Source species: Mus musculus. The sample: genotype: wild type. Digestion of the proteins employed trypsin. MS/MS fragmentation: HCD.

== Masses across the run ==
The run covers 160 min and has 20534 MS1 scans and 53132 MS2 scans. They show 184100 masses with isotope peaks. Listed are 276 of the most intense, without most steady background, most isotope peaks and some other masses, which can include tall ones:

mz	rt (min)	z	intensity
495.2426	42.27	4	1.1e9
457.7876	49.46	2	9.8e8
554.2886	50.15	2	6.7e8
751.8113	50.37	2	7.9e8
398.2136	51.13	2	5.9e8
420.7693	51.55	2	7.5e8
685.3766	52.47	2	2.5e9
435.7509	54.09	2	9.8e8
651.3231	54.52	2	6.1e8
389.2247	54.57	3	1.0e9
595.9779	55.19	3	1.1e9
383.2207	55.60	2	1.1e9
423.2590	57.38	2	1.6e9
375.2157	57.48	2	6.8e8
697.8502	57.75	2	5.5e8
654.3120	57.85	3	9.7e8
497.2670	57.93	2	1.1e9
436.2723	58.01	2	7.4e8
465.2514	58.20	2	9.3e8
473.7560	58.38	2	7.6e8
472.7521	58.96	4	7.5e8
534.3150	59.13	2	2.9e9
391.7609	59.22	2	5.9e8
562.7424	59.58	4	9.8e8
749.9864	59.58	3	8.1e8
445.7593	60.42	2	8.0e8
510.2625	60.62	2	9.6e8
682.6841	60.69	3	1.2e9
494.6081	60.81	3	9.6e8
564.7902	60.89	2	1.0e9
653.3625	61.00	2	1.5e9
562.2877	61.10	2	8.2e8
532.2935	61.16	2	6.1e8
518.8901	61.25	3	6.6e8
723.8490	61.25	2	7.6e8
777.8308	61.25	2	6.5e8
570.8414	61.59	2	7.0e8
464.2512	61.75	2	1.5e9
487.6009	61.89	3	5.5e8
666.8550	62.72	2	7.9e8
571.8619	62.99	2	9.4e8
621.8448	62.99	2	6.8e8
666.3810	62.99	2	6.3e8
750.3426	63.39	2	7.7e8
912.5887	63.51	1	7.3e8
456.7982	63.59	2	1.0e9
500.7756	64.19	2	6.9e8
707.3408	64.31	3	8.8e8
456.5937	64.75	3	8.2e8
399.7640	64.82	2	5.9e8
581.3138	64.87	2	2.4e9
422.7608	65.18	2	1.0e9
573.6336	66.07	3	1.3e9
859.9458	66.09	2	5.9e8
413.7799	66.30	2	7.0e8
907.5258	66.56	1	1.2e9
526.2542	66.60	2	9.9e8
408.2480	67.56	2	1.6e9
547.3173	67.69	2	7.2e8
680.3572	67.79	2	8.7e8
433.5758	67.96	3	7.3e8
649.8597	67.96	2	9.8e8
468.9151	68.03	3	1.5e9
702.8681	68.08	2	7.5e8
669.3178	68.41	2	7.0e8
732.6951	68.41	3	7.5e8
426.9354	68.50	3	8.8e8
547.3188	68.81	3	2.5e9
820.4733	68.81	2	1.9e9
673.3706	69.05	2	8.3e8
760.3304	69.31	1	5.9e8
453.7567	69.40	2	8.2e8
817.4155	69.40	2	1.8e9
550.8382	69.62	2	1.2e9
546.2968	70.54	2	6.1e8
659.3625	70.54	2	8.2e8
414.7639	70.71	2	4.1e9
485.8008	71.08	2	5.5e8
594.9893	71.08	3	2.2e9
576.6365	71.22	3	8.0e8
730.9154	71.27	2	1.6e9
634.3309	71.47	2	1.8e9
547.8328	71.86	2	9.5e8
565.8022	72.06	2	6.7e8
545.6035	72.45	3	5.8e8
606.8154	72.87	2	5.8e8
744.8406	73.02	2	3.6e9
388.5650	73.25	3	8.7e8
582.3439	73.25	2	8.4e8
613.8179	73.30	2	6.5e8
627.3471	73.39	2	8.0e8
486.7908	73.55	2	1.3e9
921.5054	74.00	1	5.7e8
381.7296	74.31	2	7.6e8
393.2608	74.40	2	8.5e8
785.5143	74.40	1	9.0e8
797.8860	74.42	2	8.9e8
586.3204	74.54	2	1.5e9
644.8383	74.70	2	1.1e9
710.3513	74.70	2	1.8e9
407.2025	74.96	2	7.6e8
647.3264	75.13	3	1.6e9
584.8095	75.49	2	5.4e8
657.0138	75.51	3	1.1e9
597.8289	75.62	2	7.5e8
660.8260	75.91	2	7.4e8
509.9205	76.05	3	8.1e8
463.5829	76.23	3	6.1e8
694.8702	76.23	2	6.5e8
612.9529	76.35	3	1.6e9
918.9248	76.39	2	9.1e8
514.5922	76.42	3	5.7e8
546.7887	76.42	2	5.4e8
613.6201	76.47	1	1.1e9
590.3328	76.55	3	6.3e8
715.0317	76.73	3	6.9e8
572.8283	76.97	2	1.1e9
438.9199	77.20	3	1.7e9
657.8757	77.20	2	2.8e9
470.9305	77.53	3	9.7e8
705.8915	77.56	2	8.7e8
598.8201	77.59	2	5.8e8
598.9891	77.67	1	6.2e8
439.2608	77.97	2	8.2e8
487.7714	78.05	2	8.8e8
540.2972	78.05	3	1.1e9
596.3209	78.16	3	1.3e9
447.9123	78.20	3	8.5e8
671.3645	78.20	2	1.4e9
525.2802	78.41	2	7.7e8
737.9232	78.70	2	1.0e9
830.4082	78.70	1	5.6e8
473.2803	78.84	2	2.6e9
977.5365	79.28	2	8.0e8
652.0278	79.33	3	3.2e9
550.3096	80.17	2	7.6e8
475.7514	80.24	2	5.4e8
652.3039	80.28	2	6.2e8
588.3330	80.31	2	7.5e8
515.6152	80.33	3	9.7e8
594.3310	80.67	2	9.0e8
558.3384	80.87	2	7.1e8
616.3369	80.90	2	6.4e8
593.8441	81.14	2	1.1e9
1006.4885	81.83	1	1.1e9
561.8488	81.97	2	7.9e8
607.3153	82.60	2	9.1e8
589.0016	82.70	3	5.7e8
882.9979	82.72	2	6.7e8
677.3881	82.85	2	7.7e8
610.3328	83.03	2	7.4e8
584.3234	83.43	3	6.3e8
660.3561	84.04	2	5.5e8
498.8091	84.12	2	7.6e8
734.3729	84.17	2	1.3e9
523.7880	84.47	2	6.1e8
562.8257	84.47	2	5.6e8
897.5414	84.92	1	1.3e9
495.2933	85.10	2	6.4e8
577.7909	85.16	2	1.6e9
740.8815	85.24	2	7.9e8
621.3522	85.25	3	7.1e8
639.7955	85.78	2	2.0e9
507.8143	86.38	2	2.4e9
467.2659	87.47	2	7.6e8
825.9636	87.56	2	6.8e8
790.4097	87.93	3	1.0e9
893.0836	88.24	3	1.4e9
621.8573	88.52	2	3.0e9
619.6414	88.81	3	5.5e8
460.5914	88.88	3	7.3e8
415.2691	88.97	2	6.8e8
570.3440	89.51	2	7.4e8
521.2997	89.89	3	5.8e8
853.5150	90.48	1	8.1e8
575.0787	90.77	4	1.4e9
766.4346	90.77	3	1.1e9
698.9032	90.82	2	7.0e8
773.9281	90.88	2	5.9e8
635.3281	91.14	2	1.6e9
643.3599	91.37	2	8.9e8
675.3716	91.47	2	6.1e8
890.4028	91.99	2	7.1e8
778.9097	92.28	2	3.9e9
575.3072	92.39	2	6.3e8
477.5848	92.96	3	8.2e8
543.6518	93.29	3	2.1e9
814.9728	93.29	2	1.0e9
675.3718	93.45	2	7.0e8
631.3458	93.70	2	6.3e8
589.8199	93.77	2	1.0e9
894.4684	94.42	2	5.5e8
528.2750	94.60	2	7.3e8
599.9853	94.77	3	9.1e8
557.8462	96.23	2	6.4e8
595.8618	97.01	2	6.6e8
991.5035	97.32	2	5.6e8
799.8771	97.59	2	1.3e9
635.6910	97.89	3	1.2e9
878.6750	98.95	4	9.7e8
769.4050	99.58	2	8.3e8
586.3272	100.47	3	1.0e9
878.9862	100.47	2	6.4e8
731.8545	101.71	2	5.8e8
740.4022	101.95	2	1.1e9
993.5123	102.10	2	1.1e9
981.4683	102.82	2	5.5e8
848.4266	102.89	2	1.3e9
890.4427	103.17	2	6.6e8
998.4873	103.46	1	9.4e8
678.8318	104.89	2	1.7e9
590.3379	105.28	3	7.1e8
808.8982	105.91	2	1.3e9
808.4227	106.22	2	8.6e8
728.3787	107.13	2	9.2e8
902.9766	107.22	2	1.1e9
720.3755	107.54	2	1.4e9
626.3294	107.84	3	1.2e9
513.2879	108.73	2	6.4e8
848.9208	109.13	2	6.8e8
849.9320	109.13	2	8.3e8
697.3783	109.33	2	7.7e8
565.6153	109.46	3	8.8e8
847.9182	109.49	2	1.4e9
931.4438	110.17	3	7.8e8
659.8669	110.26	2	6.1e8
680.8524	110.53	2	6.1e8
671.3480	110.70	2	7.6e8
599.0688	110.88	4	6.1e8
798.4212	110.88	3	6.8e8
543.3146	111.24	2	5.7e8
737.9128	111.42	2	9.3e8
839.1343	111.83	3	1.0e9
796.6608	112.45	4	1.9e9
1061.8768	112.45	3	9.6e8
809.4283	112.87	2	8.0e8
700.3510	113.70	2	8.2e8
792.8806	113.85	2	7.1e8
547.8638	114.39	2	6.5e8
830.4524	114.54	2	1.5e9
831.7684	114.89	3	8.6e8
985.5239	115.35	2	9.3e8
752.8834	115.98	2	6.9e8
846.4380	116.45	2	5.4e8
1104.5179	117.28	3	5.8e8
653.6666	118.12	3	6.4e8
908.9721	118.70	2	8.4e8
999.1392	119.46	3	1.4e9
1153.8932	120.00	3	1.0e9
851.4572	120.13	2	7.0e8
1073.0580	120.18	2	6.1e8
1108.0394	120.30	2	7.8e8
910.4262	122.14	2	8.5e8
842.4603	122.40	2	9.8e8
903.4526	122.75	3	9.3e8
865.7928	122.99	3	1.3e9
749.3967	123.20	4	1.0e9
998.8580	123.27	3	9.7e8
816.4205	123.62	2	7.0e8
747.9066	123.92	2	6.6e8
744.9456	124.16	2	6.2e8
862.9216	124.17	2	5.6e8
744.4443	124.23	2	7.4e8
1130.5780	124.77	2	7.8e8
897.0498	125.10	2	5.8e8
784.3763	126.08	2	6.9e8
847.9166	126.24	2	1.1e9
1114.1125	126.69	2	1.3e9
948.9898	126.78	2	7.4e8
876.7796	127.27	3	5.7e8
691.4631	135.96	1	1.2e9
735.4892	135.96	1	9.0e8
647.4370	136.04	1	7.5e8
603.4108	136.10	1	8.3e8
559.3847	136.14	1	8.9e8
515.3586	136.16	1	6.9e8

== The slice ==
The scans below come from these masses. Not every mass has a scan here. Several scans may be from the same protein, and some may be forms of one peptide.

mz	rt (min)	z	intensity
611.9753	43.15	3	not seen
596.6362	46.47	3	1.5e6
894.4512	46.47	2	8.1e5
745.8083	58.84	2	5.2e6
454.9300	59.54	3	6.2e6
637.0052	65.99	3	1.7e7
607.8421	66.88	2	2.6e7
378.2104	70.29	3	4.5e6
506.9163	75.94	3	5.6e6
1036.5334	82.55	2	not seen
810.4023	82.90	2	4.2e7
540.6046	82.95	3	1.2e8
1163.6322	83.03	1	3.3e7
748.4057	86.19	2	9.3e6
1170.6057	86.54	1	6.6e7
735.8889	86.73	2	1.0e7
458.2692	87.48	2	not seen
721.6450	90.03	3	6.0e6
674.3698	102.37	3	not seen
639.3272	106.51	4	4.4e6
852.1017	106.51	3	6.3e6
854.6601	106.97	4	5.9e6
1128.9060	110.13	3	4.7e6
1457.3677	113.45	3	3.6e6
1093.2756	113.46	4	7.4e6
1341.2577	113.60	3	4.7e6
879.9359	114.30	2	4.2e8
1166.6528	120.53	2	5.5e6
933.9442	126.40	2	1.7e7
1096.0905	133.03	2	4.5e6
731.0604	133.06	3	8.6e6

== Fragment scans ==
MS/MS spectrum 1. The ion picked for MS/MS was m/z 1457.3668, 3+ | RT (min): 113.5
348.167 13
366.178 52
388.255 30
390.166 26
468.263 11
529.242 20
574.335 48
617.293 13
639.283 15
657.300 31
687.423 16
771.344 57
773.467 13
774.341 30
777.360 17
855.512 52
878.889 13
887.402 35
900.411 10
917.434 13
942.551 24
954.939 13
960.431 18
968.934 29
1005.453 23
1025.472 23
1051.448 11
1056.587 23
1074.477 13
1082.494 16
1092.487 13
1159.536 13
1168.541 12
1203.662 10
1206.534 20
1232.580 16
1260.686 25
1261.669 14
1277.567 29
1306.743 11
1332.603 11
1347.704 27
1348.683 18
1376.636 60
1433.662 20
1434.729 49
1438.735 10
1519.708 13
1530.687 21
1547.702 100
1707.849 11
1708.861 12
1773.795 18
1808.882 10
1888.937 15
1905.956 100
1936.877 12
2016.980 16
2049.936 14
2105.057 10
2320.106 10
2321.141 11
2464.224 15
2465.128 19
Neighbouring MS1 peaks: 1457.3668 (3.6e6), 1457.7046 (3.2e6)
Peptide matches:
  DLHYQNPHSNAVGNPEYLNTAQPTC[Carbamidomethyl]LSSGFNSPALWIQK selected as M+1 (99%)
Source protein: Epidermal growth factor receptor (Egfr, Q01279)
Fragment ions: b3-H2O = 348.167, b3 = 366.178, y3 = 388.255, internal-PEY = 390.166, internal-PALW = 468.263, b4 = 529.242, y4 = 574.335, internal-PEYLN = 617.293, b11²⁺ = 639.283, b5 = 657.300, y5 = 687.423, b6 = 771.344, b14²⁺ = 774.341, y7 = 855.512, b16-NH3²⁺ = 878.889, b16²⁺ = 887.402, y8 = 942.551, b17-NH3²⁺ = 960.431, b17²⁺ = 968.934, b8 = 1005.453, b18²⁺ = 1025.472, y9 = 1056.587, b9-H2O = 1074.477, b19²⁺ = 1082.494, b9 = 1092.487, b21-H2O²⁺ = 1159.536, b21²⁺ = 1168.541, y10 = 1203.662, b10 = 1206.534, b22²⁺ = 1232.580, y11 = 1260.686, b11 = 1277.567, y12 = 1347.704, b12 = 1376.636, b13 = 1433.662, y13 = 1434.729, a14 = 1519.708, b14-NH3 = 1530.687, b14 = 1547.702, y15 = 1707.849, y15 13C = 1708.861, b16 = 1773.795, y16 = 1808.882, y17-NH3 = 1888.937, y17 = 1905.956, b17 = 1936.877, y18-NH3 = 2016.980, b18 = 2049.936, y19 = 2105.057

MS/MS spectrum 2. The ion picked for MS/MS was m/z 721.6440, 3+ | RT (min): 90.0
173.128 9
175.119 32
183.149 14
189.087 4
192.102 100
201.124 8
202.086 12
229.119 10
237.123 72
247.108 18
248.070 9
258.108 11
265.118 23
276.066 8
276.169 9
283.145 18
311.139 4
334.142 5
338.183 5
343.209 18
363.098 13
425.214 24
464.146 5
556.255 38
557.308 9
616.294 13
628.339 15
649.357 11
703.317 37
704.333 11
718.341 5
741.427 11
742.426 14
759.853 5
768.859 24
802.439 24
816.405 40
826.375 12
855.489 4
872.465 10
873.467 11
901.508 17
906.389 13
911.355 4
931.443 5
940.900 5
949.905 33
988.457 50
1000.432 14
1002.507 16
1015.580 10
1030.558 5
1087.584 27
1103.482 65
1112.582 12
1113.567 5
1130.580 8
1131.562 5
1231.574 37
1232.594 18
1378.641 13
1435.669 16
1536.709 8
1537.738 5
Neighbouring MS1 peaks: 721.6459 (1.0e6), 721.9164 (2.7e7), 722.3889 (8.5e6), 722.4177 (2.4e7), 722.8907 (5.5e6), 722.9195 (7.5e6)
Peptide matches:
  YTSC[Carbamidomethyl]DTGFKDGDLFMSYR (99%)
Source protein: Cytosolic purine 5'-nucleotidase (Nt5c2, Q3V1L4)
Fragment ions: y1 = 175.119, internal-TS = 189.087, internal-DL-CO = 201.124, internal-DL = 229.119, a2 = 237.123, b2-H2O = 247.108, internal-SC[Carbamidomethyl] = 248.070, b2 = 265.118, internal-C[Carbamidomethyl]D = 276.066, internal-FK = 276.169, b3-H2O = 334.142, y2 = 338.183, internal-SC[Carbamidomethyl]D = 363.098, y3 = 425.214, internal-TSC[Carbamidomethyl]D = 464.146, y4 = 556.255, y10²⁺ = 616.294, y5 = 703.317, y12²⁺ = 718.341, y13-H2O²⁺ = 759.853, y13²⁺ = 768.859, y6 = 816.405, y14²⁺ = 826.375, y15²⁺ = 906.389, y7 = 931.443, y16-H2O²⁺ = 940.900, y16²⁺ = 949.905, y8 = 988.457, y17²⁺ = 1000.432, y9 = 1103.482, y10 = 1231.574, y11 = 1378.641, y12 = 1435.669, y13 = 1536.709
Looks chimeric with: FYQEMLAVDAPR/2 at m/z 720.36, with b2 = 311.139, y3 = 343.209, y5 = 557.308, y6 = 628.339, y7 = 741.427, y8 = 872.465

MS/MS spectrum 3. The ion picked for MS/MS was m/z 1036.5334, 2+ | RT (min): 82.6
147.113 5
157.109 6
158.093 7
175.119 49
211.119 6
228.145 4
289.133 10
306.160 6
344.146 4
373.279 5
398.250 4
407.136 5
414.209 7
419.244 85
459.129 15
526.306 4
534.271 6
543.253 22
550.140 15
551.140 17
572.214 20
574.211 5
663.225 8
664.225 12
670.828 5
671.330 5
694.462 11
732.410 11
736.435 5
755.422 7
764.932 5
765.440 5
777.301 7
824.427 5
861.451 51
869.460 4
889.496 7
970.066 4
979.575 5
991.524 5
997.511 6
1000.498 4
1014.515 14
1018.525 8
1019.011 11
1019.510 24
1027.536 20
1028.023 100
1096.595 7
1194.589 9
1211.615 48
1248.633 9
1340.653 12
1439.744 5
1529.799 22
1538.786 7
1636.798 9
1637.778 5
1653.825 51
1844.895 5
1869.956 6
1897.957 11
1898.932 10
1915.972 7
Peptide matches:
  RLQQTQNQVDEVVDIMR (99%)
Source protein: Vesicle-associated membrane protein 3 (Vamp3, P63024)
Fragment ions: y1-H2O = 157.109, y1-NH3 = 158.093, y1 = 175.119, y2-NH3 = 289.133, y2 = 306.160, internal-VDE = 344.146, b3 = 398.250, y3 = 419.244, b4 = 526.306, y4 = 534.271, b11²⁺ = 670.828, b11²⁺ 13C = 671.330, y6 = 732.410, b6 = 755.422, y7 = 861.451, b7 = 869.460, b8 = 997.511, prec-H2O²⁺ = 1027.536, prec-NH3²⁺ = 1028.023, b9 = 1096.595, b10-NH3 = 1194.589, b10 = 1211.615, b11 = 1340.653, b12 = 1439.744, b13 = 1538.786, b14-NH3 = 1636.798, b14 = 1653.825, a16 = 1869.956, b16 = 1897.957, y16-NH3 = 1898.932, y16 = 1915.972

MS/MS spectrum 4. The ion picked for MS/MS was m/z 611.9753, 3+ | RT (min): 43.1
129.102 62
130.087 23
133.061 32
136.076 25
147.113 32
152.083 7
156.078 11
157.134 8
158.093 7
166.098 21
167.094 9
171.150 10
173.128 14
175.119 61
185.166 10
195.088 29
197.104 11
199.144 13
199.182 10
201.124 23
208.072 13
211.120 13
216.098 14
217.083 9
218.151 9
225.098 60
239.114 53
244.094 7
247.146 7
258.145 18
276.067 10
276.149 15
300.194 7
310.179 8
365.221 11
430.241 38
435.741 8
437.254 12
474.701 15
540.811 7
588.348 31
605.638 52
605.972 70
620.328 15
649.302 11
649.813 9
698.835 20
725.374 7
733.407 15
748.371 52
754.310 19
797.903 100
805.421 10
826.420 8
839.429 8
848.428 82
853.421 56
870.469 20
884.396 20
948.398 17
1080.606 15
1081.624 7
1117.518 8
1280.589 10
Peptide matches:
  SHSEAQNPLHLSTGVEK (90%)
Source protein: CASP8-associated protein 2 (Casp8ap2, Q9WUF3)
Fragment ions: y1-H2O = 129.102, y1-NH3 = 130.087, y1 = 147.113, a2 = 197.104, b2 = 225.098, y2-H2O = 258.145, y8²⁺ = 435.741, y10²⁺ = 540.811, prec-H2O³⁺ = 605.972, y6 = 620.328, y7 = 733.407, b7 = 754.310, y15²⁺ = 805.421, y8 = 870.469, y10 = 1080.606

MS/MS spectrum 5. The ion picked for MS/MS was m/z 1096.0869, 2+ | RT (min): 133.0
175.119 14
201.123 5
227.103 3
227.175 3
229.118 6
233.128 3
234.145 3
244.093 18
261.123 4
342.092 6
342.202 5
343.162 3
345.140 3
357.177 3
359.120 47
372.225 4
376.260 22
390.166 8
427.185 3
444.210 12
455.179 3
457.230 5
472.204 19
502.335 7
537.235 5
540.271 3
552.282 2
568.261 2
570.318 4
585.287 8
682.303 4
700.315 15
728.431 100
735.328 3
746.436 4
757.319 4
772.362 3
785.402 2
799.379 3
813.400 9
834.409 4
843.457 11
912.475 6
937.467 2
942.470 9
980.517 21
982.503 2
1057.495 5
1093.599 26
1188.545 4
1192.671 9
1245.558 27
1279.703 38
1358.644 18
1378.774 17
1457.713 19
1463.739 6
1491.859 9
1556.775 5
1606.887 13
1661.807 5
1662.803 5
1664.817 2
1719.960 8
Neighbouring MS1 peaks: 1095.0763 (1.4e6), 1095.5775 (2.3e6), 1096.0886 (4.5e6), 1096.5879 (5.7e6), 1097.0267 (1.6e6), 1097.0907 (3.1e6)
Peptide matches:
  DQDILDLVSVLHDPETLLR (99%)
Source protein: Porphobilinogen deaminase (Hmbs, P22907)
Fragment ions: y1 = 175.119, internal-DI-CO = 201.123, internal-PE = 227.103, internal-IL = 227.175, internal-DI = 229.118, b2 = 244.093, b3-NH3 = 342.092, internal-DIL = 342.202, internal-QDI = 357.177, b3 = 359.120, a4 = 444.210, b4-NH3 = 455.179, internal-DILD = 457.230, b4 = 472.204, y4 = 502.335, b5-NH3 = 568.261, b5 = 585.287, b6-H2O = 682.303, b6 = 700.315, y6 = 728.431, y13²⁺ = 746.436, a7 = 785.402, b7 = 813.400, y7 = 843.457, b8 = 912.475, y8 = 980.517, y9 = 1093.599, y10 = 1192.671, y11 = 1279.703, y12 = 1378.774, b13 = 1463.739, y13 = 1491.859, y14 = 1606.887, y15 = 1719.960
Looks chimeric with: AGYTDQVVIGMDVAASEFYR/2 at m/z 1096.51, with b7 = 735.328, y6 = 772.362, y8 = 942.470, y9 = 1057.495, y11 = 1245.558, y12 = 1358.644, y13 = 1457.713, y14 = 1556.775

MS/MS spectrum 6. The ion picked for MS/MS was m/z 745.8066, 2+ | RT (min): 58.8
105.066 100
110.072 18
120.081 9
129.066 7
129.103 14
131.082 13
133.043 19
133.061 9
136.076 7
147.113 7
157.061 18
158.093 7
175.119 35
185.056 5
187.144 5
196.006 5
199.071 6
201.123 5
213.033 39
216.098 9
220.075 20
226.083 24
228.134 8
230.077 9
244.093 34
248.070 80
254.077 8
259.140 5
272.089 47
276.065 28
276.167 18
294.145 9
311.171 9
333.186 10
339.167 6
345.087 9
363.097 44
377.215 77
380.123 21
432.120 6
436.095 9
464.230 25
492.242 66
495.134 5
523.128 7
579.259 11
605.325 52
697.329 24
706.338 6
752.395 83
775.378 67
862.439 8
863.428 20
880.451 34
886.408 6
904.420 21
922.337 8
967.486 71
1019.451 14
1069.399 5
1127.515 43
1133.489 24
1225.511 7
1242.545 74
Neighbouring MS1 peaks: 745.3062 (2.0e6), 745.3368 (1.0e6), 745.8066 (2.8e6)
Peptide matches: unassigned
Part of the spectrum fits: ENINDEPVDMSAR/2 at m/z 745.33, with y1 = 175.119, b2 = 244.093, y3 = 333.186, y4 = 464.230, y5 = 579.259, y7 = 775.378, y8 = 904.420, y9 = 1019.451, y10 = 1133.489

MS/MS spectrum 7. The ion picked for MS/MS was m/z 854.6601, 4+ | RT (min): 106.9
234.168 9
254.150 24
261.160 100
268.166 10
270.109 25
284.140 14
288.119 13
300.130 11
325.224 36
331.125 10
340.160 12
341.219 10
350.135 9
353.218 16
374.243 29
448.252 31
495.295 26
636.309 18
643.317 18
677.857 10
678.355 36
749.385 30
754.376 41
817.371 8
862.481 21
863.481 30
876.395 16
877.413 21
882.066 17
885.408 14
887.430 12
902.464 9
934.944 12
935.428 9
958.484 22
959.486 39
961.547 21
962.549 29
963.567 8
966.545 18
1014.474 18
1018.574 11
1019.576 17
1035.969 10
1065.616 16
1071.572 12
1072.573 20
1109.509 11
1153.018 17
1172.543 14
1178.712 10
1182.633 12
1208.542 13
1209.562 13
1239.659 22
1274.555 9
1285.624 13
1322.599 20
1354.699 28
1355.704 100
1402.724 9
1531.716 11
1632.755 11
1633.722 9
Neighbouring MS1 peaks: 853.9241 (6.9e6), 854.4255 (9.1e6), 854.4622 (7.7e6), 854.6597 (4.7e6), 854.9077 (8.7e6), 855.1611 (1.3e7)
Peptide matches:
  IFIVGGANPNQSFSDVHTMDLGTHQWDTATR (99%)
Source protein: Rab9 effector protein with kelch motifs (Rabepk, Q8VCH5)
Fragment ions: b2 = 261.160, internal-DTA-H2O = 270.109, internal-DTA = 288.119, internal-GGAN = 300.130, internal-PNQ = 340.160, internal-FSD = 350.135, b3 = 374.243, y4 = 448.252, y11²⁺ = 643.317, y15-H2O²⁺ = 876.395, y7 = 877.413, y23³⁺ = 882.066, y15²⁺ = 885.408, y16²⁺ = 934.944, y8 = 1014.474, y18²⁺ = 1035.969, y19²⁺ = 1109.509, y20²⁺ = 1153.018, y10 = 1172.543, y21-NH3²⁺ = 1208.542, y11 = 1285.624, y23²⁺ = 1322.599, y14 = 1632.755
Looks chimeric with: VGPVPWLGPQTDEAIK/2 at m/z 853.96, with b3 = 254.150, b4 = 353.218, y9 = 958.484, y10 = 1071.572, y12 = 1354.699

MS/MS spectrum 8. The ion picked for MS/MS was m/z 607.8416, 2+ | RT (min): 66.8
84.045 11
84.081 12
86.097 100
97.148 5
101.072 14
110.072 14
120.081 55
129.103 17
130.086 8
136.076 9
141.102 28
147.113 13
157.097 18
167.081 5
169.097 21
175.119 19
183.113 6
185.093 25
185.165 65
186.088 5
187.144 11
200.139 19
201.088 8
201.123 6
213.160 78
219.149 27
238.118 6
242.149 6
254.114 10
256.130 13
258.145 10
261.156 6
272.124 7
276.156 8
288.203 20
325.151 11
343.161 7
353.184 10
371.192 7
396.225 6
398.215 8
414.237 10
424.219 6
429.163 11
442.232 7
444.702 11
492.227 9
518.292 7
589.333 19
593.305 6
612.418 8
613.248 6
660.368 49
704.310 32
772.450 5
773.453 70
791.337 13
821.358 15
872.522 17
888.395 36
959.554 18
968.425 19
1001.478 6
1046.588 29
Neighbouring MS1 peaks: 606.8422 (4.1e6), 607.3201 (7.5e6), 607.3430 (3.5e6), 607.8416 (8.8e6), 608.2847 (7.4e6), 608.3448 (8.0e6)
Peptide matches:
  APSSVIAATELR (99%)
Source protein: C-X-C motif chemokine 5 (Cxcl5, P50228)
Fragment ions: imm(E-H2O) = 84.045, imm(L/I) = 86.097, a2 = 141.102, b2 = 169.097, y1 = 175.119, b3-H2O = 238.118, internal-PSS-H2O = 254.114, b3 = 256.130, internal-PSS = 272.124, y2 = 288.203, b4-H2O = 325.151, b4 = 343.161, internal-PSSV = 371.192, a5 = 414.237, b5-H2O = 424.219, b5 = 442.232, y4 = 518.292, y5 = 589.333, y6 = 660.368, y7 = 773.453, y8 = 872.522, y9 = 959.554, y10 = 1046.588

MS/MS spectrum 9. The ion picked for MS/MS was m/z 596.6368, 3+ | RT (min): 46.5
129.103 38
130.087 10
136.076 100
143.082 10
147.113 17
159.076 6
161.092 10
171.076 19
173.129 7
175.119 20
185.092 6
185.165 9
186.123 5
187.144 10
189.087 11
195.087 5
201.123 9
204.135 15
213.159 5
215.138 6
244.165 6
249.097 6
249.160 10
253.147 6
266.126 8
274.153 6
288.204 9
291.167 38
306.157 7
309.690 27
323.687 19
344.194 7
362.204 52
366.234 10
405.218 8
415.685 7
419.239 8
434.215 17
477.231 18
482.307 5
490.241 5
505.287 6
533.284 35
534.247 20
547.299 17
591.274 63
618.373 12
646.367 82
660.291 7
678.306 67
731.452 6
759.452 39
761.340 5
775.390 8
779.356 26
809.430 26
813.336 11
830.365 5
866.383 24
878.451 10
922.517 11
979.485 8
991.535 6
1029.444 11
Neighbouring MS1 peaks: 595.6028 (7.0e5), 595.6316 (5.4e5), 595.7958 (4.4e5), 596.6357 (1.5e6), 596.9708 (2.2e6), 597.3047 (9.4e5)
Peptide matches:
  IPAHQVLYSTSGGN[Deamidated]ASGK (99%)
Source protein: Myoferlin (Myof, Q69ZN7)
Fragment ions: y1-H2O = 129.103, y1-NH3 = 130.087, imm(Y) = 136.076, y1 = 147.113, internal-AS = 159.076, internal-ST-CO = 161.092, internal-ST-H2O = 171.076, internal-VL-CO = 185.165, y2-H2O = 186.123, internal-ST = 189.087, y2 = 204.135, internal-VL = 213.159, internal-HQ = 266.126, b5²⁺ = 274.153, y3 = 291.167, internal-PAH = 306.157, b6²⁺ = 323.687, y4-H2O = 344.194, y4 = 362.204, b4 = 419.239, internal-PAHQ = 434.215, y5 = 477.231, internal-PAHQV = 533.284, y6 = 534.247, b5 = 547.299, y7 = 591.274, a6 = 618.373, b6 = 646.367, y8-H2O = 660.291, y8 = 678.306, a7 = 731.452, b7 = 759.452, y9-H2O = 761.340, y9 = 779.356, y10 = 866.383, b8 = 922.517, b9-H2O = 991.535, y11 = 1029.444

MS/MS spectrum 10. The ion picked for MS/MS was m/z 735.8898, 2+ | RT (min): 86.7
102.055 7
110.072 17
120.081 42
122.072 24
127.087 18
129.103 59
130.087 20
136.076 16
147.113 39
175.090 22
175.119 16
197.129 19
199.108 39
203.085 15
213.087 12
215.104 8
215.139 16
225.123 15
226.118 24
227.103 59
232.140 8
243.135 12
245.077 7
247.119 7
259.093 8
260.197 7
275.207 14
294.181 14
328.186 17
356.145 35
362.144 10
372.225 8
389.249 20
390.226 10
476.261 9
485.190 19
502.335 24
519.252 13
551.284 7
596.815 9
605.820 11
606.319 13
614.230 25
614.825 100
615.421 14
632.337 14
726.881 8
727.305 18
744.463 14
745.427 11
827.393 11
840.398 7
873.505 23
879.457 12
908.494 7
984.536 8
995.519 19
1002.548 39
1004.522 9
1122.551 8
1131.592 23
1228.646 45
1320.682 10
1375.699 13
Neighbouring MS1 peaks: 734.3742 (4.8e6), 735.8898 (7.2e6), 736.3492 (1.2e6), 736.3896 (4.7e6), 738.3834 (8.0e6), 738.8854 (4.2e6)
Peptide matches:
  [Formyl]-LTPEEEEILNKK (90%)
Source protein: Small ribosomal subunit protein eS8 (Rps8, P62242)
Fragment ions: imm(E) = 102.055, y1-H2O = 129.103, y1-NH3 = 130.087, y1 = 147.113, internal-TP = 199.108, a2 = 215.139, b2-H2O = 225.123, internal-PE = 227.103, b2 = 243.135, internal-EE = 259.093, y2 = 275.207, internal-PEE = 356.145, y3-NH3 = 372.225, y3 = 389.249, internal-PEEE = 485.190, y4 = 502.335, y10-H2O²⁺ = 605.820, y10-H2O²⁺ 13C = 606.319, internal-PEEEE = 614.230, y10²⁺ = 614.825, y5 = 615.421, prec-H2O²⁺ = 726.881, y6 = 744.463, y7 = 873.505, y8-H2O = 984.536, y8 = 1002.548, y9 = 1131.592, y10 = 1228.646

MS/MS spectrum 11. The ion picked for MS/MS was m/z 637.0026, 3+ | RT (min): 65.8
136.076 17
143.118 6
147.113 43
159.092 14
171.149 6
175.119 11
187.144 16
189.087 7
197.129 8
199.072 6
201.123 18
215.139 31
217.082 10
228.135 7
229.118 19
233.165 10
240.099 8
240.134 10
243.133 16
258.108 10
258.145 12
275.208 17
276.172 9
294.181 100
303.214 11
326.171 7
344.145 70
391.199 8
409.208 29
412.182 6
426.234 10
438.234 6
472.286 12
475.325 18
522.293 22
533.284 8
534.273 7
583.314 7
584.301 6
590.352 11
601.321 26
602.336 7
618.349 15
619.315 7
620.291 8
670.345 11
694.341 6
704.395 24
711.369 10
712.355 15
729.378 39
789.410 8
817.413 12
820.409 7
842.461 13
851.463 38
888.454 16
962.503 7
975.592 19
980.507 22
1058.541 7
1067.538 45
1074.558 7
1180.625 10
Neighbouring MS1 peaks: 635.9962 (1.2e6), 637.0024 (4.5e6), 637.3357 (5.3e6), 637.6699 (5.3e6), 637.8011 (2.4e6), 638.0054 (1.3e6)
Peptide matches:
  KETLEQLSEFNDSLKK (99%)
Source protein: Protein LZIC (Lzic, Q8K3C3)
Fragment ions: y1 = 147.113, b2-H2O = 240.134, b2 = 258.145, y2 = 275.208, y7²⁺ = 426.234, y4 = 475.325, y9²⁺ = 534.273, b5-H2O = 583.314, y5 = 590.352, b5 = 601.321, y6 = 704.395, b6-H2O = 711.369, b6-NH3 = 712.355, b6 = 729.378, b7 = 842.461, y7 = 851.463, y8-H2O = 962.503, y8 = 980.507, b9 = 1058.541, y9 = 1067.538, y10 = 1180.625

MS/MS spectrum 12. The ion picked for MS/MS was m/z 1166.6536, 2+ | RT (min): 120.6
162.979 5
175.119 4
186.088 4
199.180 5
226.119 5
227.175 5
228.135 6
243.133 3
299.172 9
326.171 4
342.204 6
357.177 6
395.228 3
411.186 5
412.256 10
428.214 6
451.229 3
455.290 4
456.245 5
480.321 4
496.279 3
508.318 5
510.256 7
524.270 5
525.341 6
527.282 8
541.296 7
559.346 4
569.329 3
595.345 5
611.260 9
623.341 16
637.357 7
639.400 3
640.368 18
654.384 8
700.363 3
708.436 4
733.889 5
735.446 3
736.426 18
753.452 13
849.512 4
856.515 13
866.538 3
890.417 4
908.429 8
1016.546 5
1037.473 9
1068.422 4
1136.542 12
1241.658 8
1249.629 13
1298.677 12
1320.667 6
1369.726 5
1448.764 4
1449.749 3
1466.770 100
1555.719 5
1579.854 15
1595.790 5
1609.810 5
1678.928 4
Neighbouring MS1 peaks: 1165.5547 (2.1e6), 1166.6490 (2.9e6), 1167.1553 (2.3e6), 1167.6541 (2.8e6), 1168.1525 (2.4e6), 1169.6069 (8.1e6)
Peptide matches:
  LIANLEVIPAGPQC[Carbamidomethyl]PTVEVIAK (99%)
Source protein: C-X-C motif chemokine 5 (Cxcl5, P50228)
Fragment ions: internal-AN = 186.088, a2 = 199.180, internal-PQ = 226.119, b2 = 227.175, internal-NL = 228.135, internal-LE = 243.133, internal-IAN = 299.172, internal-LEV = 342.204, internal-NLE = 357.177, b4-NH3 = 395.228, b4 = 412.256, internal-ANLE = 428.214, internal-PAGPQ = 451.229, internal-LEVI = 455.290, internal-NLEV = 456.245, b5-NH3 = 508.318, b5 = 525.341, y5 = 559.346, internal-PAGPQC[Carbamidomethyl] = 611.260, b6-NH3 = 637.357, b6 = 654.384, y14²⁺ = 733.889, b7-H2O = 735.446, b7-NH3 = 736.426, b7 = 753.452, b8-NH3 = 849.512, y8 = 856.515, b8 = 866.538, y9 = 1016.546, y11 = 1241.658, y12 = 1298.677, y13 = 1369.726, y14-H2O = 1448.764, y14-NH3 = 1449.749, y14 = 1466.770, y15 = 1579.854, y16 = 1678.928

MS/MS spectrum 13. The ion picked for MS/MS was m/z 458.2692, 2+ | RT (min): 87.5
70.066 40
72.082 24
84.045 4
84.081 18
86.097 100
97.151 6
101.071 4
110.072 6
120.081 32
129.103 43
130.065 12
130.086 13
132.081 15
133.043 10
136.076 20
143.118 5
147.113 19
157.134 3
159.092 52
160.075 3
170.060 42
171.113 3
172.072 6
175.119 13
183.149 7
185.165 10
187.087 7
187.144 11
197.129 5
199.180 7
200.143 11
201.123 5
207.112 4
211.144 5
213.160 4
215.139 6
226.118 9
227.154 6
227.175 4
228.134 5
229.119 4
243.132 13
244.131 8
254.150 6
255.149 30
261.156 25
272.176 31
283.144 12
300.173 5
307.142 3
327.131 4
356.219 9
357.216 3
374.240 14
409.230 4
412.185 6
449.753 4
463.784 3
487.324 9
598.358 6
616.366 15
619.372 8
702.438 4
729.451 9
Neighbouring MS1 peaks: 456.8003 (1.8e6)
Peptide matches:
  WLEILNK (99%)
Source protein: Rho guanine nucleotide exchange factor 28 (Arhgef28, P97433)
Fragment ions: imm(E-H2O) = 84.045, imm(K-NH3) = 84.081, imm(L/I) = 86.097, y1-H2O = 129.103, y1-NH3 = 130.086, y1 = 147.113, imm(W) = 159.092, y2-NH3 = 244.131, y2 = 261.156, a2 = 272.176, b2 = 300.173, internal-LEI = 356.219, y3-NH3 = 357.216, y3 = 374.240, prec-NH3²⁺ = 449.753, y4 = 487.324, y5-H2O = 598.358, y5 = 616.366, y6 = 729.451

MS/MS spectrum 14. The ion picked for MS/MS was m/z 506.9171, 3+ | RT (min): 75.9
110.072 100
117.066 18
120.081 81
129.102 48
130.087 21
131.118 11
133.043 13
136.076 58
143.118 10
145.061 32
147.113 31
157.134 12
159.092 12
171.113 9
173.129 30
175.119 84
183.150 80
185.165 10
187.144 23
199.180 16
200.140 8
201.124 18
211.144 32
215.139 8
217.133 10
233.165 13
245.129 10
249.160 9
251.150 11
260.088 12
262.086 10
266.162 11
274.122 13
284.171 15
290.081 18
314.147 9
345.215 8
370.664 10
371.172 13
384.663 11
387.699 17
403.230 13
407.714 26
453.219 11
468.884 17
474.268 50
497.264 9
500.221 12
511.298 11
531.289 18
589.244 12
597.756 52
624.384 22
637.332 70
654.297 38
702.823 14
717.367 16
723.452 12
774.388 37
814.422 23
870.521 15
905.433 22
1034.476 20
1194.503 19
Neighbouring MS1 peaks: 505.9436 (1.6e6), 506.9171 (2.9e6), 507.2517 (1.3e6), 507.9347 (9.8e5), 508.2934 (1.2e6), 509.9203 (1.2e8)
Peptide matches:
  SGDSGGGMFVINLHK (99%)
Source protein: DNA-directed RNA polymerase III subunit RPC3 (Polr3c, Q9D483)
Fragment ions: imm(H) = 110.072, a2 = 117.066, imm(F) = 120.081, y1-H2O = 129.102, y1-NH3 = 130.087, b2 = 145.061, y1 = 147.113, b3 = 260.088, y2-H2O = 266.162, y2 = 284.171, y4 = 511.298, y5 = 624.384, y6 = 723.452, y7 = 870.521
Looks chimeric with: LPLC[Carbamidomethyl]EMHYALDR/3 at m/z 506.58, with y1 = 175.119, b2 = 211.144, y3 = 403.230, y4 = 474.268, y5 = 637.332, y6 = 774.388, y7 = 905.433, y8 = 1034.476, y9 = 1194.503

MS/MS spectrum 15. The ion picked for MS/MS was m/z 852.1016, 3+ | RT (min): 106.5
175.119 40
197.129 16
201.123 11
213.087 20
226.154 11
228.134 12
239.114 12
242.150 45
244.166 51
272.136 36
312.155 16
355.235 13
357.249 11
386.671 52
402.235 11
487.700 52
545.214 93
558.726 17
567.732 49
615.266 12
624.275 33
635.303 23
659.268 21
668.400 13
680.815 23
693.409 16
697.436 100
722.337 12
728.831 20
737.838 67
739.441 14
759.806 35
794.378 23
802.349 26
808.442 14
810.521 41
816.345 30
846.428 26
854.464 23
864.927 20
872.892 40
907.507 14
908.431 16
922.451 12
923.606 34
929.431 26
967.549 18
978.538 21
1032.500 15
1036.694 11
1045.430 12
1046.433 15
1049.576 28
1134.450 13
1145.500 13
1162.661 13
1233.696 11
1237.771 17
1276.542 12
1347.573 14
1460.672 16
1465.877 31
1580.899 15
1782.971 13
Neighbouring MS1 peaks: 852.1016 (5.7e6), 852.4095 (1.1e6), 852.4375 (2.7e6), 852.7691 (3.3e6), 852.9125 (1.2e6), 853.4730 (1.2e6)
Peptide matches:
  RDRDNDSDDVESNLLLPAGIALR (90%)
Source protein: Myoferlin (Myof, Q69ZN7)
Fragment ions: y1 = 175.119, internal-NL = 228.134, internal-AGI = 242.150, b2 = 272.136, internal-GIAL = 355.235, b6²⁺ = 386.671, b8²⁺ = 487.700, b9²⁺ = 545.214, b11²⁺ = 659.268, y7 = 697.436, b13²⁺ = 759.806, y8 = 810.521, b14²⁺ = 816.345, prec-NH3³⁺ = 846.428, b15²⁺ = 872.892, y9 = 923.606, b16²⁺ = 929.431, y10 = 1036.694, y12 = 1237.771, y14 = 1465.877, y15 = 1580.899, y17 = 1782.971

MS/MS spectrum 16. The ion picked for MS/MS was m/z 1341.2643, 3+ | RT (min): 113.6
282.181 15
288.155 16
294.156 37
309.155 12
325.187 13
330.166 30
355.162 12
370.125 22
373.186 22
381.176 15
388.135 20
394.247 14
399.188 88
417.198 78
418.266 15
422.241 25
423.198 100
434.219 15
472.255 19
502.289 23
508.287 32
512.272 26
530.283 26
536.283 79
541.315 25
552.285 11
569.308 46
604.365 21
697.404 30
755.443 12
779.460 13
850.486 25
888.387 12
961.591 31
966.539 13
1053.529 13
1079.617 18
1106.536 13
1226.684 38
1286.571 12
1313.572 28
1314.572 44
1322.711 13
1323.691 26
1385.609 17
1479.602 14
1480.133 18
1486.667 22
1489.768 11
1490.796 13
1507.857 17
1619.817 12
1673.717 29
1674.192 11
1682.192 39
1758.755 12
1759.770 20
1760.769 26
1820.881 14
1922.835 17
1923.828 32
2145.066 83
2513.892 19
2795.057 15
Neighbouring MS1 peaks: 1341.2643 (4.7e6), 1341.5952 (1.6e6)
Peptide matches:
  SISEIKPPNLFPLAPQEITHC[Carbamidomethyl]HDEDDDEEEEEEE selected as M+1 (90%)
Source protein: Cytosolic purine 5'-nucleotidase (Nt5c2, Q3V1L4)
Fragment ions: internal-PLA = 282.181, b3 = 288.155, internal-PPN = 309.155, internal-PNL = 325.187, internal-ISE = 330.166, internal-PQE = 355.162, y3-H2O = 388.135, b4-H2O = 399.188, b4 = 417.198, internal-PPNL = 422.241, internal-PNLF = 472.255, a5 = 502.289, b5-H2O = 512.272, b5 = 530.283, internal-PPNLF = 569.308, b7 = 755.443, b9 = 966.539, b10 = 1079.617, b11 = 1226.684, b14-NH3 = 1490.796, b14 = 1507.857, y28²⁺ = 1682.192, y20 = 2513.892, y23 = 2795.057

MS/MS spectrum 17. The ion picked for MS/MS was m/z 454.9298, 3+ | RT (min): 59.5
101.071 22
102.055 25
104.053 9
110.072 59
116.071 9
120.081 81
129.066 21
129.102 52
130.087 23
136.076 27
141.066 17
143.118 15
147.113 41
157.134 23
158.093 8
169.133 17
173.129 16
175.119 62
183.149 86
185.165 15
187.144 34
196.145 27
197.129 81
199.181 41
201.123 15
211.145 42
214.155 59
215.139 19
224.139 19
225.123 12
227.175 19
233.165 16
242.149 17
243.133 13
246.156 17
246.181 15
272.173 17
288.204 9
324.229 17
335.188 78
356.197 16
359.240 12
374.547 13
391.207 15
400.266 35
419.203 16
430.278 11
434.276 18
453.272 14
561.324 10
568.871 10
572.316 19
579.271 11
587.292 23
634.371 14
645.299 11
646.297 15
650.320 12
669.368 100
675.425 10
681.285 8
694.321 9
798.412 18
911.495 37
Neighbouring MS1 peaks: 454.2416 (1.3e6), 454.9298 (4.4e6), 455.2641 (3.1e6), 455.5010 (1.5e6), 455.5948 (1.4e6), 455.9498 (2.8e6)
Peptide matches:
  QLPILEPGDKPR (99%)
Source protein: Rab9 effector protein with kelch motifs (Rabepk, Q8VCH5)
Fragment ions: a1 = 101.071, imm(E) = 102.055, y1-NH3 = 158.093, y1 = 175.119, a2 = 214.155, b2-H2O = 224.139, b2-NH3 = 225.123, b2 = 242.149, y2 = 272.173, internal-LPI = 324.229, y6²⁺ = 335.188, y10³⁺ = 374.547, y3 = 400.266, b4-H2O = 434.276, internal-PILE = 453.272, y10²⁺ = 561.324, y5 = 572.316, y6 = 669.368, y7 = 798.412, y8 = 911.495

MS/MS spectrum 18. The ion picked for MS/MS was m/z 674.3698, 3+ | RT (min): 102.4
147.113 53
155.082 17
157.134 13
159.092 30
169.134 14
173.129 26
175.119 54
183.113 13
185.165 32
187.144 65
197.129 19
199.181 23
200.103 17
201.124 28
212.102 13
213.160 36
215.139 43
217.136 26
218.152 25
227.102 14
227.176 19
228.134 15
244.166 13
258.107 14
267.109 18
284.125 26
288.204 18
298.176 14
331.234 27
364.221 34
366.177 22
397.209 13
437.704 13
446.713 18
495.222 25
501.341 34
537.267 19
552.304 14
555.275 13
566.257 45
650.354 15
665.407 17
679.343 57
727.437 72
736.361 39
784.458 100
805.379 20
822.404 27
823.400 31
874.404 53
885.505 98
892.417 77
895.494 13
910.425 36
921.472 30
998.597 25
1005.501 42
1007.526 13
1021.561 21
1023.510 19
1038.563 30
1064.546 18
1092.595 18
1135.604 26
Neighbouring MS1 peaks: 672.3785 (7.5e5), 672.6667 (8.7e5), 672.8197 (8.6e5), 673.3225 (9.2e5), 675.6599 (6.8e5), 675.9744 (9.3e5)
Peptide matches:
  VEHEALGSSLLTGPEGLLAK (99%)
Source protein: KAT8 regulatory NSL complex subunit 2 (Kansl2, Q8BQR4)
Fragment ions: y1 = 147.113, internal-GP = 155.082, internal-LT-CO = 187.144, internal-LT-H2O = 197.129, internal-LL-CO = 199.181, a2 = 201.124, internal-LT = 215.139, y2 = 218.152, internal-PE = 227.102, internal-LL = 227.176, internal-EH = 267.109, internal-GPE = 284.125, y3 = 331.234, y7²⁺ = 364.221, b3 = 366.177, internal-PEGL = 397.209, b9-H2O²⁺ = 446.713, b4 = 495.222, y5 = 501.341, b5 = 566.257, b6 = 679.343, y7 = 727.437, b7 = 736.361, y8 = 784.458, b8-H2O = 805.379, b8 = 823.400, y9 = 885.505, b9-H2O = 892.417, b9 = 910.425, y10 = 998.597, b10-H2O = 1005.501, b10 = 1023.510

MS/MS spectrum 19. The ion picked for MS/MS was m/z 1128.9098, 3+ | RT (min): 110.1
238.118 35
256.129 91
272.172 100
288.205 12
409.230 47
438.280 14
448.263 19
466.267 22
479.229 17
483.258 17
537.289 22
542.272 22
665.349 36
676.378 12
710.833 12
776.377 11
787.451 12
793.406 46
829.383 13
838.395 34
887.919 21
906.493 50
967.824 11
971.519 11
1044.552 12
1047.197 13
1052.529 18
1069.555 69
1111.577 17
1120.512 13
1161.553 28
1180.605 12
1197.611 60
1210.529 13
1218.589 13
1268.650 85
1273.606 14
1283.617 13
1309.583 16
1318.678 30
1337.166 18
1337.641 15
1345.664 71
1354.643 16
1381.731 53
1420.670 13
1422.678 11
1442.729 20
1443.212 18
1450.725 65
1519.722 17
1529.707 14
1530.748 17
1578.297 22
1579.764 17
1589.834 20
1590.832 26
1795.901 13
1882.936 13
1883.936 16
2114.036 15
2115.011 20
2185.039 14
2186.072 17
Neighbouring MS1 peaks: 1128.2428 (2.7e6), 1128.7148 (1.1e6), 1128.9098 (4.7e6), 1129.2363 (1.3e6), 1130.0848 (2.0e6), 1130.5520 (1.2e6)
Peptide matches:
  LNPGTPLPSALHAC[Carbamidomethyl]ASGEEVLAQYLQQQHPR selected as M+2 (99%)
Source protein: Protein misato homolog 1 (Msto1, Q2YDW2)
Fragment ions: internal-PGT-H2O = 238.118, internal-PGT = 256.129, y2 = 272.172, y3 = 409.230, internal-PGTPL = 466.267, b5 = 483.258, y4 = 537.289, y5 = 665.349, y6-NH3 = 776.377, y6 = 793.406, y7 = 906.493, y8-NH3 = 1052.529, y8 = 1069.555, y20²⁺ = 1161.553, y9 = 1197.611, y10 = 1268.650, y24²⁺ = 1345.664, y11 = 1381.731, y26²⁺ = 1450.725, y29²⁺ = 1578.297, y15 = 1795.901, y16 = 1882.936, y16 13C = 1883.936, y18 = 2114.036, y19 = 2185.039, b22 = 2186.072

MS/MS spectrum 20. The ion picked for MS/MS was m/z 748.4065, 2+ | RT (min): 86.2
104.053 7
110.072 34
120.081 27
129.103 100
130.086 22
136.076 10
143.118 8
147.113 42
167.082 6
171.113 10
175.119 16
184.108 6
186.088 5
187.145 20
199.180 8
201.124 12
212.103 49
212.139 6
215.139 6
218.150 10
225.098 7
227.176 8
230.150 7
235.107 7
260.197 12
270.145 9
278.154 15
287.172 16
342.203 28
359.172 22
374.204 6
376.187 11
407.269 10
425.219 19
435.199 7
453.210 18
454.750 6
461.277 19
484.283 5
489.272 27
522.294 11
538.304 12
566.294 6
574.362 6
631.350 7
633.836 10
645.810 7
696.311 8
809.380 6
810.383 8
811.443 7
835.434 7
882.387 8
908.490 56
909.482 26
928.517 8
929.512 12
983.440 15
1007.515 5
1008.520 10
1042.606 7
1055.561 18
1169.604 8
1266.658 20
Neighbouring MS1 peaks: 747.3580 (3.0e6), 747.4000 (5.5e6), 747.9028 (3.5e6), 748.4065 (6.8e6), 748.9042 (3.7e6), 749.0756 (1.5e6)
Peptide matches:
  KTPNFPSSVLFMK (99%)
Source protein: Myoferlin (Myof, Q69ZN7)
Fragment ions: imm(M) = 104.053, imm(F) = 120.081, y1-H2O = 129.103, y1-NH3 = 130.086, y1 = 147.113, b2-H2O = 212.139, b2 = 230.150, y2 = 278.154, internal-PNF = 359.172, y3 = 425.219, y8²⁺ = 454.750, y4 = 538.304, internal-PSSVLF = 631.350, y11²⁺ = 633.836, y7 = 811.443, y8 = 908.490, y9 = 1055.561, y10 = 1169.604, y11 = 1266.658

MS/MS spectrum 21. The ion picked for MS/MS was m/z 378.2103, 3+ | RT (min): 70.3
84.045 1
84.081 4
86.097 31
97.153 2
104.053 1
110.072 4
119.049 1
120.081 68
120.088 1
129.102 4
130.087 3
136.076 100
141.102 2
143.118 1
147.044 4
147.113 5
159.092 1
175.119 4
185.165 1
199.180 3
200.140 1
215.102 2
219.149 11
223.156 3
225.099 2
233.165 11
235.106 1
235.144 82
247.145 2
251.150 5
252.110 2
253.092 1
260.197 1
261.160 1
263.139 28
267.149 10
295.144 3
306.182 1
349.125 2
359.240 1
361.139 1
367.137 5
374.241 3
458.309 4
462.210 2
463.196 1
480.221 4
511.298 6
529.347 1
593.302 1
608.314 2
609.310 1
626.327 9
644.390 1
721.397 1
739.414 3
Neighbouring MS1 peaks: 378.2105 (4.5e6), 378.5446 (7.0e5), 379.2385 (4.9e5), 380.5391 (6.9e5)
Peptide matches:
  VFFIN[Deamidated]HNIK (98%)
Source protein: E3 ubiquitin-protein ligase NEDD4 (Nedd4, P46935)
Fragment ions: imm(K-NH3) = 84.081, imm(L/I) = 86.097, imm(H) = 110.072, imm(F) = 120.081, y1-H2O = 129.102, y1-NH3 = 130.087, y1 = 147.113, a2 = 219.149, b2 = 247.145, y2 = 260.197, internal-N[Deamidated]HN = 367.137, y3 = 374.241, internal-IN[Deamidated]HN = 480.221, y4 = 511.298, y5 = 626.327, y6 = 739.414

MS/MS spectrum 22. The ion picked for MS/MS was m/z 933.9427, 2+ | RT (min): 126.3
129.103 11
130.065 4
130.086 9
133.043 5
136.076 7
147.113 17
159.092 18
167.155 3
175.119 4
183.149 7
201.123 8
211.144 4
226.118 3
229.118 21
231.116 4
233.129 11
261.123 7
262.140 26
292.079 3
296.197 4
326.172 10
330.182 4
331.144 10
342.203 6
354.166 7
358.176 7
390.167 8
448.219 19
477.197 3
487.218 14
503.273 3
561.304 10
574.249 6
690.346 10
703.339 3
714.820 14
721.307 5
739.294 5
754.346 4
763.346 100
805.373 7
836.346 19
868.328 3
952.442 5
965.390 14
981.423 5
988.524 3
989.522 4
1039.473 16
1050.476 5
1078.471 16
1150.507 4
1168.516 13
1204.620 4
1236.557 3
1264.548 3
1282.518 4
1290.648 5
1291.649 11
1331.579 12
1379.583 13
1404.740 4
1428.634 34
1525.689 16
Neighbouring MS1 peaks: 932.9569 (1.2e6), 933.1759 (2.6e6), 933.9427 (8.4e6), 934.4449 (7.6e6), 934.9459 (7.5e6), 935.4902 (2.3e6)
Peptide matches:
  LDLPPYESFDELWDK (99%)
Source protein: E3 ubiquitin-protein ligase NEDD4 (Nedd4, P46935)
Fragment ions: y1-H2O = 129.103, y1-NH3 = 130.086, imm(Y) = 136.076, y1 = 147.113, imm(W) = 159.092, internal-LP-CO = 183.149, a2 = 201.123, internal-LP = 211.144, b2 = 229.118, internal-PY-CO = 233.129, internal-PY = 261.123, y2 = 262.140, internal-DLP = 326.172, b3 = 342.203, internal-PPY = 358.176, internal-PYE = 390.167, y3 = 448.219, internal-PYES = 477.197, internal-PPYE = 487.218, y4 = 561.304, internal-PPYES = 574.249, y5 = 690.346, y11²⁺ = 714.820, internal-PYESFD = 739.294, y12-H2O²⁺ = 754.346, y12²⁺ = 763.346, y6 = 805.373, y7 = 952.442, y8 = 1039.473, y9-H2O = 1150.507, y9 = 1168.516, y10 = 1331.579, y11 = 1428.634, y12 = 1525.689

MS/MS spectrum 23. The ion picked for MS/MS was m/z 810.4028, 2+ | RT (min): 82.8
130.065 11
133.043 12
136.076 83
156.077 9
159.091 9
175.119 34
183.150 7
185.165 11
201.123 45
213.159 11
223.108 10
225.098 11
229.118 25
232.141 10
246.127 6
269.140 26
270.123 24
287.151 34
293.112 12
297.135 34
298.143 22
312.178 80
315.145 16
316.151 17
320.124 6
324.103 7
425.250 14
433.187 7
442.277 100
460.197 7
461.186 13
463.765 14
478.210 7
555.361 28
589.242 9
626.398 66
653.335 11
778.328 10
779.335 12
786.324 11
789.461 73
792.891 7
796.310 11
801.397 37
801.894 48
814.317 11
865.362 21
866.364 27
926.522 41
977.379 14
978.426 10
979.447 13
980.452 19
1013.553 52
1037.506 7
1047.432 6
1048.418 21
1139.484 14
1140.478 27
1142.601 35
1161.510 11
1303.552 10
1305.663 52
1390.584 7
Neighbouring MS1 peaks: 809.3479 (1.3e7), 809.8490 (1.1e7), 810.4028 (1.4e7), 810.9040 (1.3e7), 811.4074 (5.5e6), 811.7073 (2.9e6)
Peptide matches:
  QWYESHYALPLGR (99%)
Source protein: Small ribosomal subunit protein eS8 (Rps8, P62242)
Fragment ions: imm(Y) = 136.076, imm(W) = 159.091, y1 = 175.119, internal-SH = 225.098, y2 = 232.141, a2 = 287.151, internal-YE = 293.112, b2-H2O = 297.135, b2 = 315.145, y4-NH3 = 425.250, y4 = 442.277, b3-H2O = 460.197, b3-NH3 = 461.186, y8²⁺ = 463.765, b3 = 478.210, y5 = 555.361, b4-H2O = 589.242, y6 = 626.398, y11²⁺ = 653.335, y7 = 789.461, prec-H2O²⁺ = 801.397, prec-NH3²⁺ = 801.894, b6-NH3 = 814.317, y8 = 926.522, b7-NH3 = 977.379, y9 = 1013.553, b8-H2O = 1047.432, b8-NH3 = 1048.418, y10 = 1142.601, b9-NH3 = 1161.510, y11 = 1305.663

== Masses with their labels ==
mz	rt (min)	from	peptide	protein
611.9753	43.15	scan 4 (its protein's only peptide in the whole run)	SHSEAQNPLHLSTGVEK	Casp8ap2 (rests on one peptide)
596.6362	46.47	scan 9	IPAHQVLYSTSGGN[Deamidated]ASGK	Myof
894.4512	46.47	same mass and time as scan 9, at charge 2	IPAHQVLYSTSGGN[Deamidated]ASGK	Myof
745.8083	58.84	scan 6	unlabelled	-
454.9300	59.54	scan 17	QLPILEPGDKPR	Rabepk
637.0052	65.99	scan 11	KETLEQLSEFNDSLKK	Lzic
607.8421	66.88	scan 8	APSSVIAATELR	Cxcl5
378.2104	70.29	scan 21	VFFIN[Deamidated]HNIK	Nedd4
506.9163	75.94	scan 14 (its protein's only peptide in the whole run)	SGDSGGGMFVINLHK	Polr3c (rests on one peptide)
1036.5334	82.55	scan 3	RLQQTQNQVDEVVDIMR	Vamp3
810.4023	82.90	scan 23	QWYESHYALPLGR	Rps8
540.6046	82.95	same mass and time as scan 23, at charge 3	QWYESHYALPLGR	Rps8
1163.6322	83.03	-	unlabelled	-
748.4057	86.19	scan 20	KTPNFPSSVLFMK	Myof
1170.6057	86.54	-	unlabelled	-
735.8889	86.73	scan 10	[Formyl]-LTPEEEEILNKK	Rps8
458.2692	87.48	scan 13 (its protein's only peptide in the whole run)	WLEILNK	Arhgef28 (rests on one peptide)
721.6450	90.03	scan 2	YTSC[Carbamidomethyl]DTGFKDGDLFMSYR	Nt5c2
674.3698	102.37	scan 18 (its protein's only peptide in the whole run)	VEHEALGSSLLTGPEGLLAK	Kansl2 (rests on one peptide)
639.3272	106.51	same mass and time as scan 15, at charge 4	RDRDNDSDDVESNLLLPAGIALR	Myof
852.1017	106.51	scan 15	RDRDNDSDDVESNLLLPAGIALR	Myof
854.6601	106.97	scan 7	IFIVGGANPNQSFSDVHTMDLGTHQWDTATR	Rabepk
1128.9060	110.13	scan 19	LNPGTPLPSALHAC[Carbamidomethyl]ASGEEVLAQYLQQQHPR selected as M+2	Msto1
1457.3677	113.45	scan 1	DLHYQNPHSNAVGNPEYLNTAQPTC[Carbamidomethyl]LSSGFNSPALWIQK selected as M+1	Egfr
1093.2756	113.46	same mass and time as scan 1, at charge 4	DLHYQNPHSNAVGNPEYLNTAQPTC[Carbamidomethyl]LSSGFNSPALWIQK selected as M+1	Egfr
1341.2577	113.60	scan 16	SISEIKPPNLFPLAPQEITHC[Carbamidomethyl]HDEDDDEEEEEEE selected as M+1	Nt5c2
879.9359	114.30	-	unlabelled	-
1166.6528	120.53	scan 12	LIANLEVIPAGPQC[Carbamidomethyl]PTVEVIAK	Cxcl5
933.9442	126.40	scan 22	LDLPPYESFDELWDK	Nedd4
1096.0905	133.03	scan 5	DQDILDLVSVLHDPETLLR	Hmbs
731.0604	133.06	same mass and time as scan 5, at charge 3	DQDILDLVSVLHDPETLLR	Hmbs

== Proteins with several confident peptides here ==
- Scans 2 and 16: 2 peptides of Cytosolic purine 5'-nucleotidase (Nt5c2, Q3V1L4). These scans cover residues 178-195 and 527-560 of its 560 residues.
- Scans 7 and 17: 2 peptides of Rab9 effector protein with kelch motifs (Rabepk, Q8VCH5). These scans cover residues 11-22 and 58-88 of its 380 residues.
- Scans 8 and 12: 2 peptides of C-X-C motif chemokine 5 (Cxcl5, P50228). These scans cover residues 41-52 and 66-87 of its 132 residues.
- Scans 9, 15 and 20: 3 peptides of Myoferlin (Myof, Q69ZN7). These scans cover residues 334-356, 778-795 and 1335-1347 of its 2048 residues.
- Scans 10 and 23: 2 peptides of Small ribosomal subunit protein eS8 (Rps8, P62242). These scans cover residues 111-123 and 129-140 of its 208 residues.
- Scans 21 and 22: 2 peptides of E3 ubiquitin-protein ligase NEDD4 (Nedd4, P46935). These scans cover residues 476-484 and 858-872 of its 887 residues.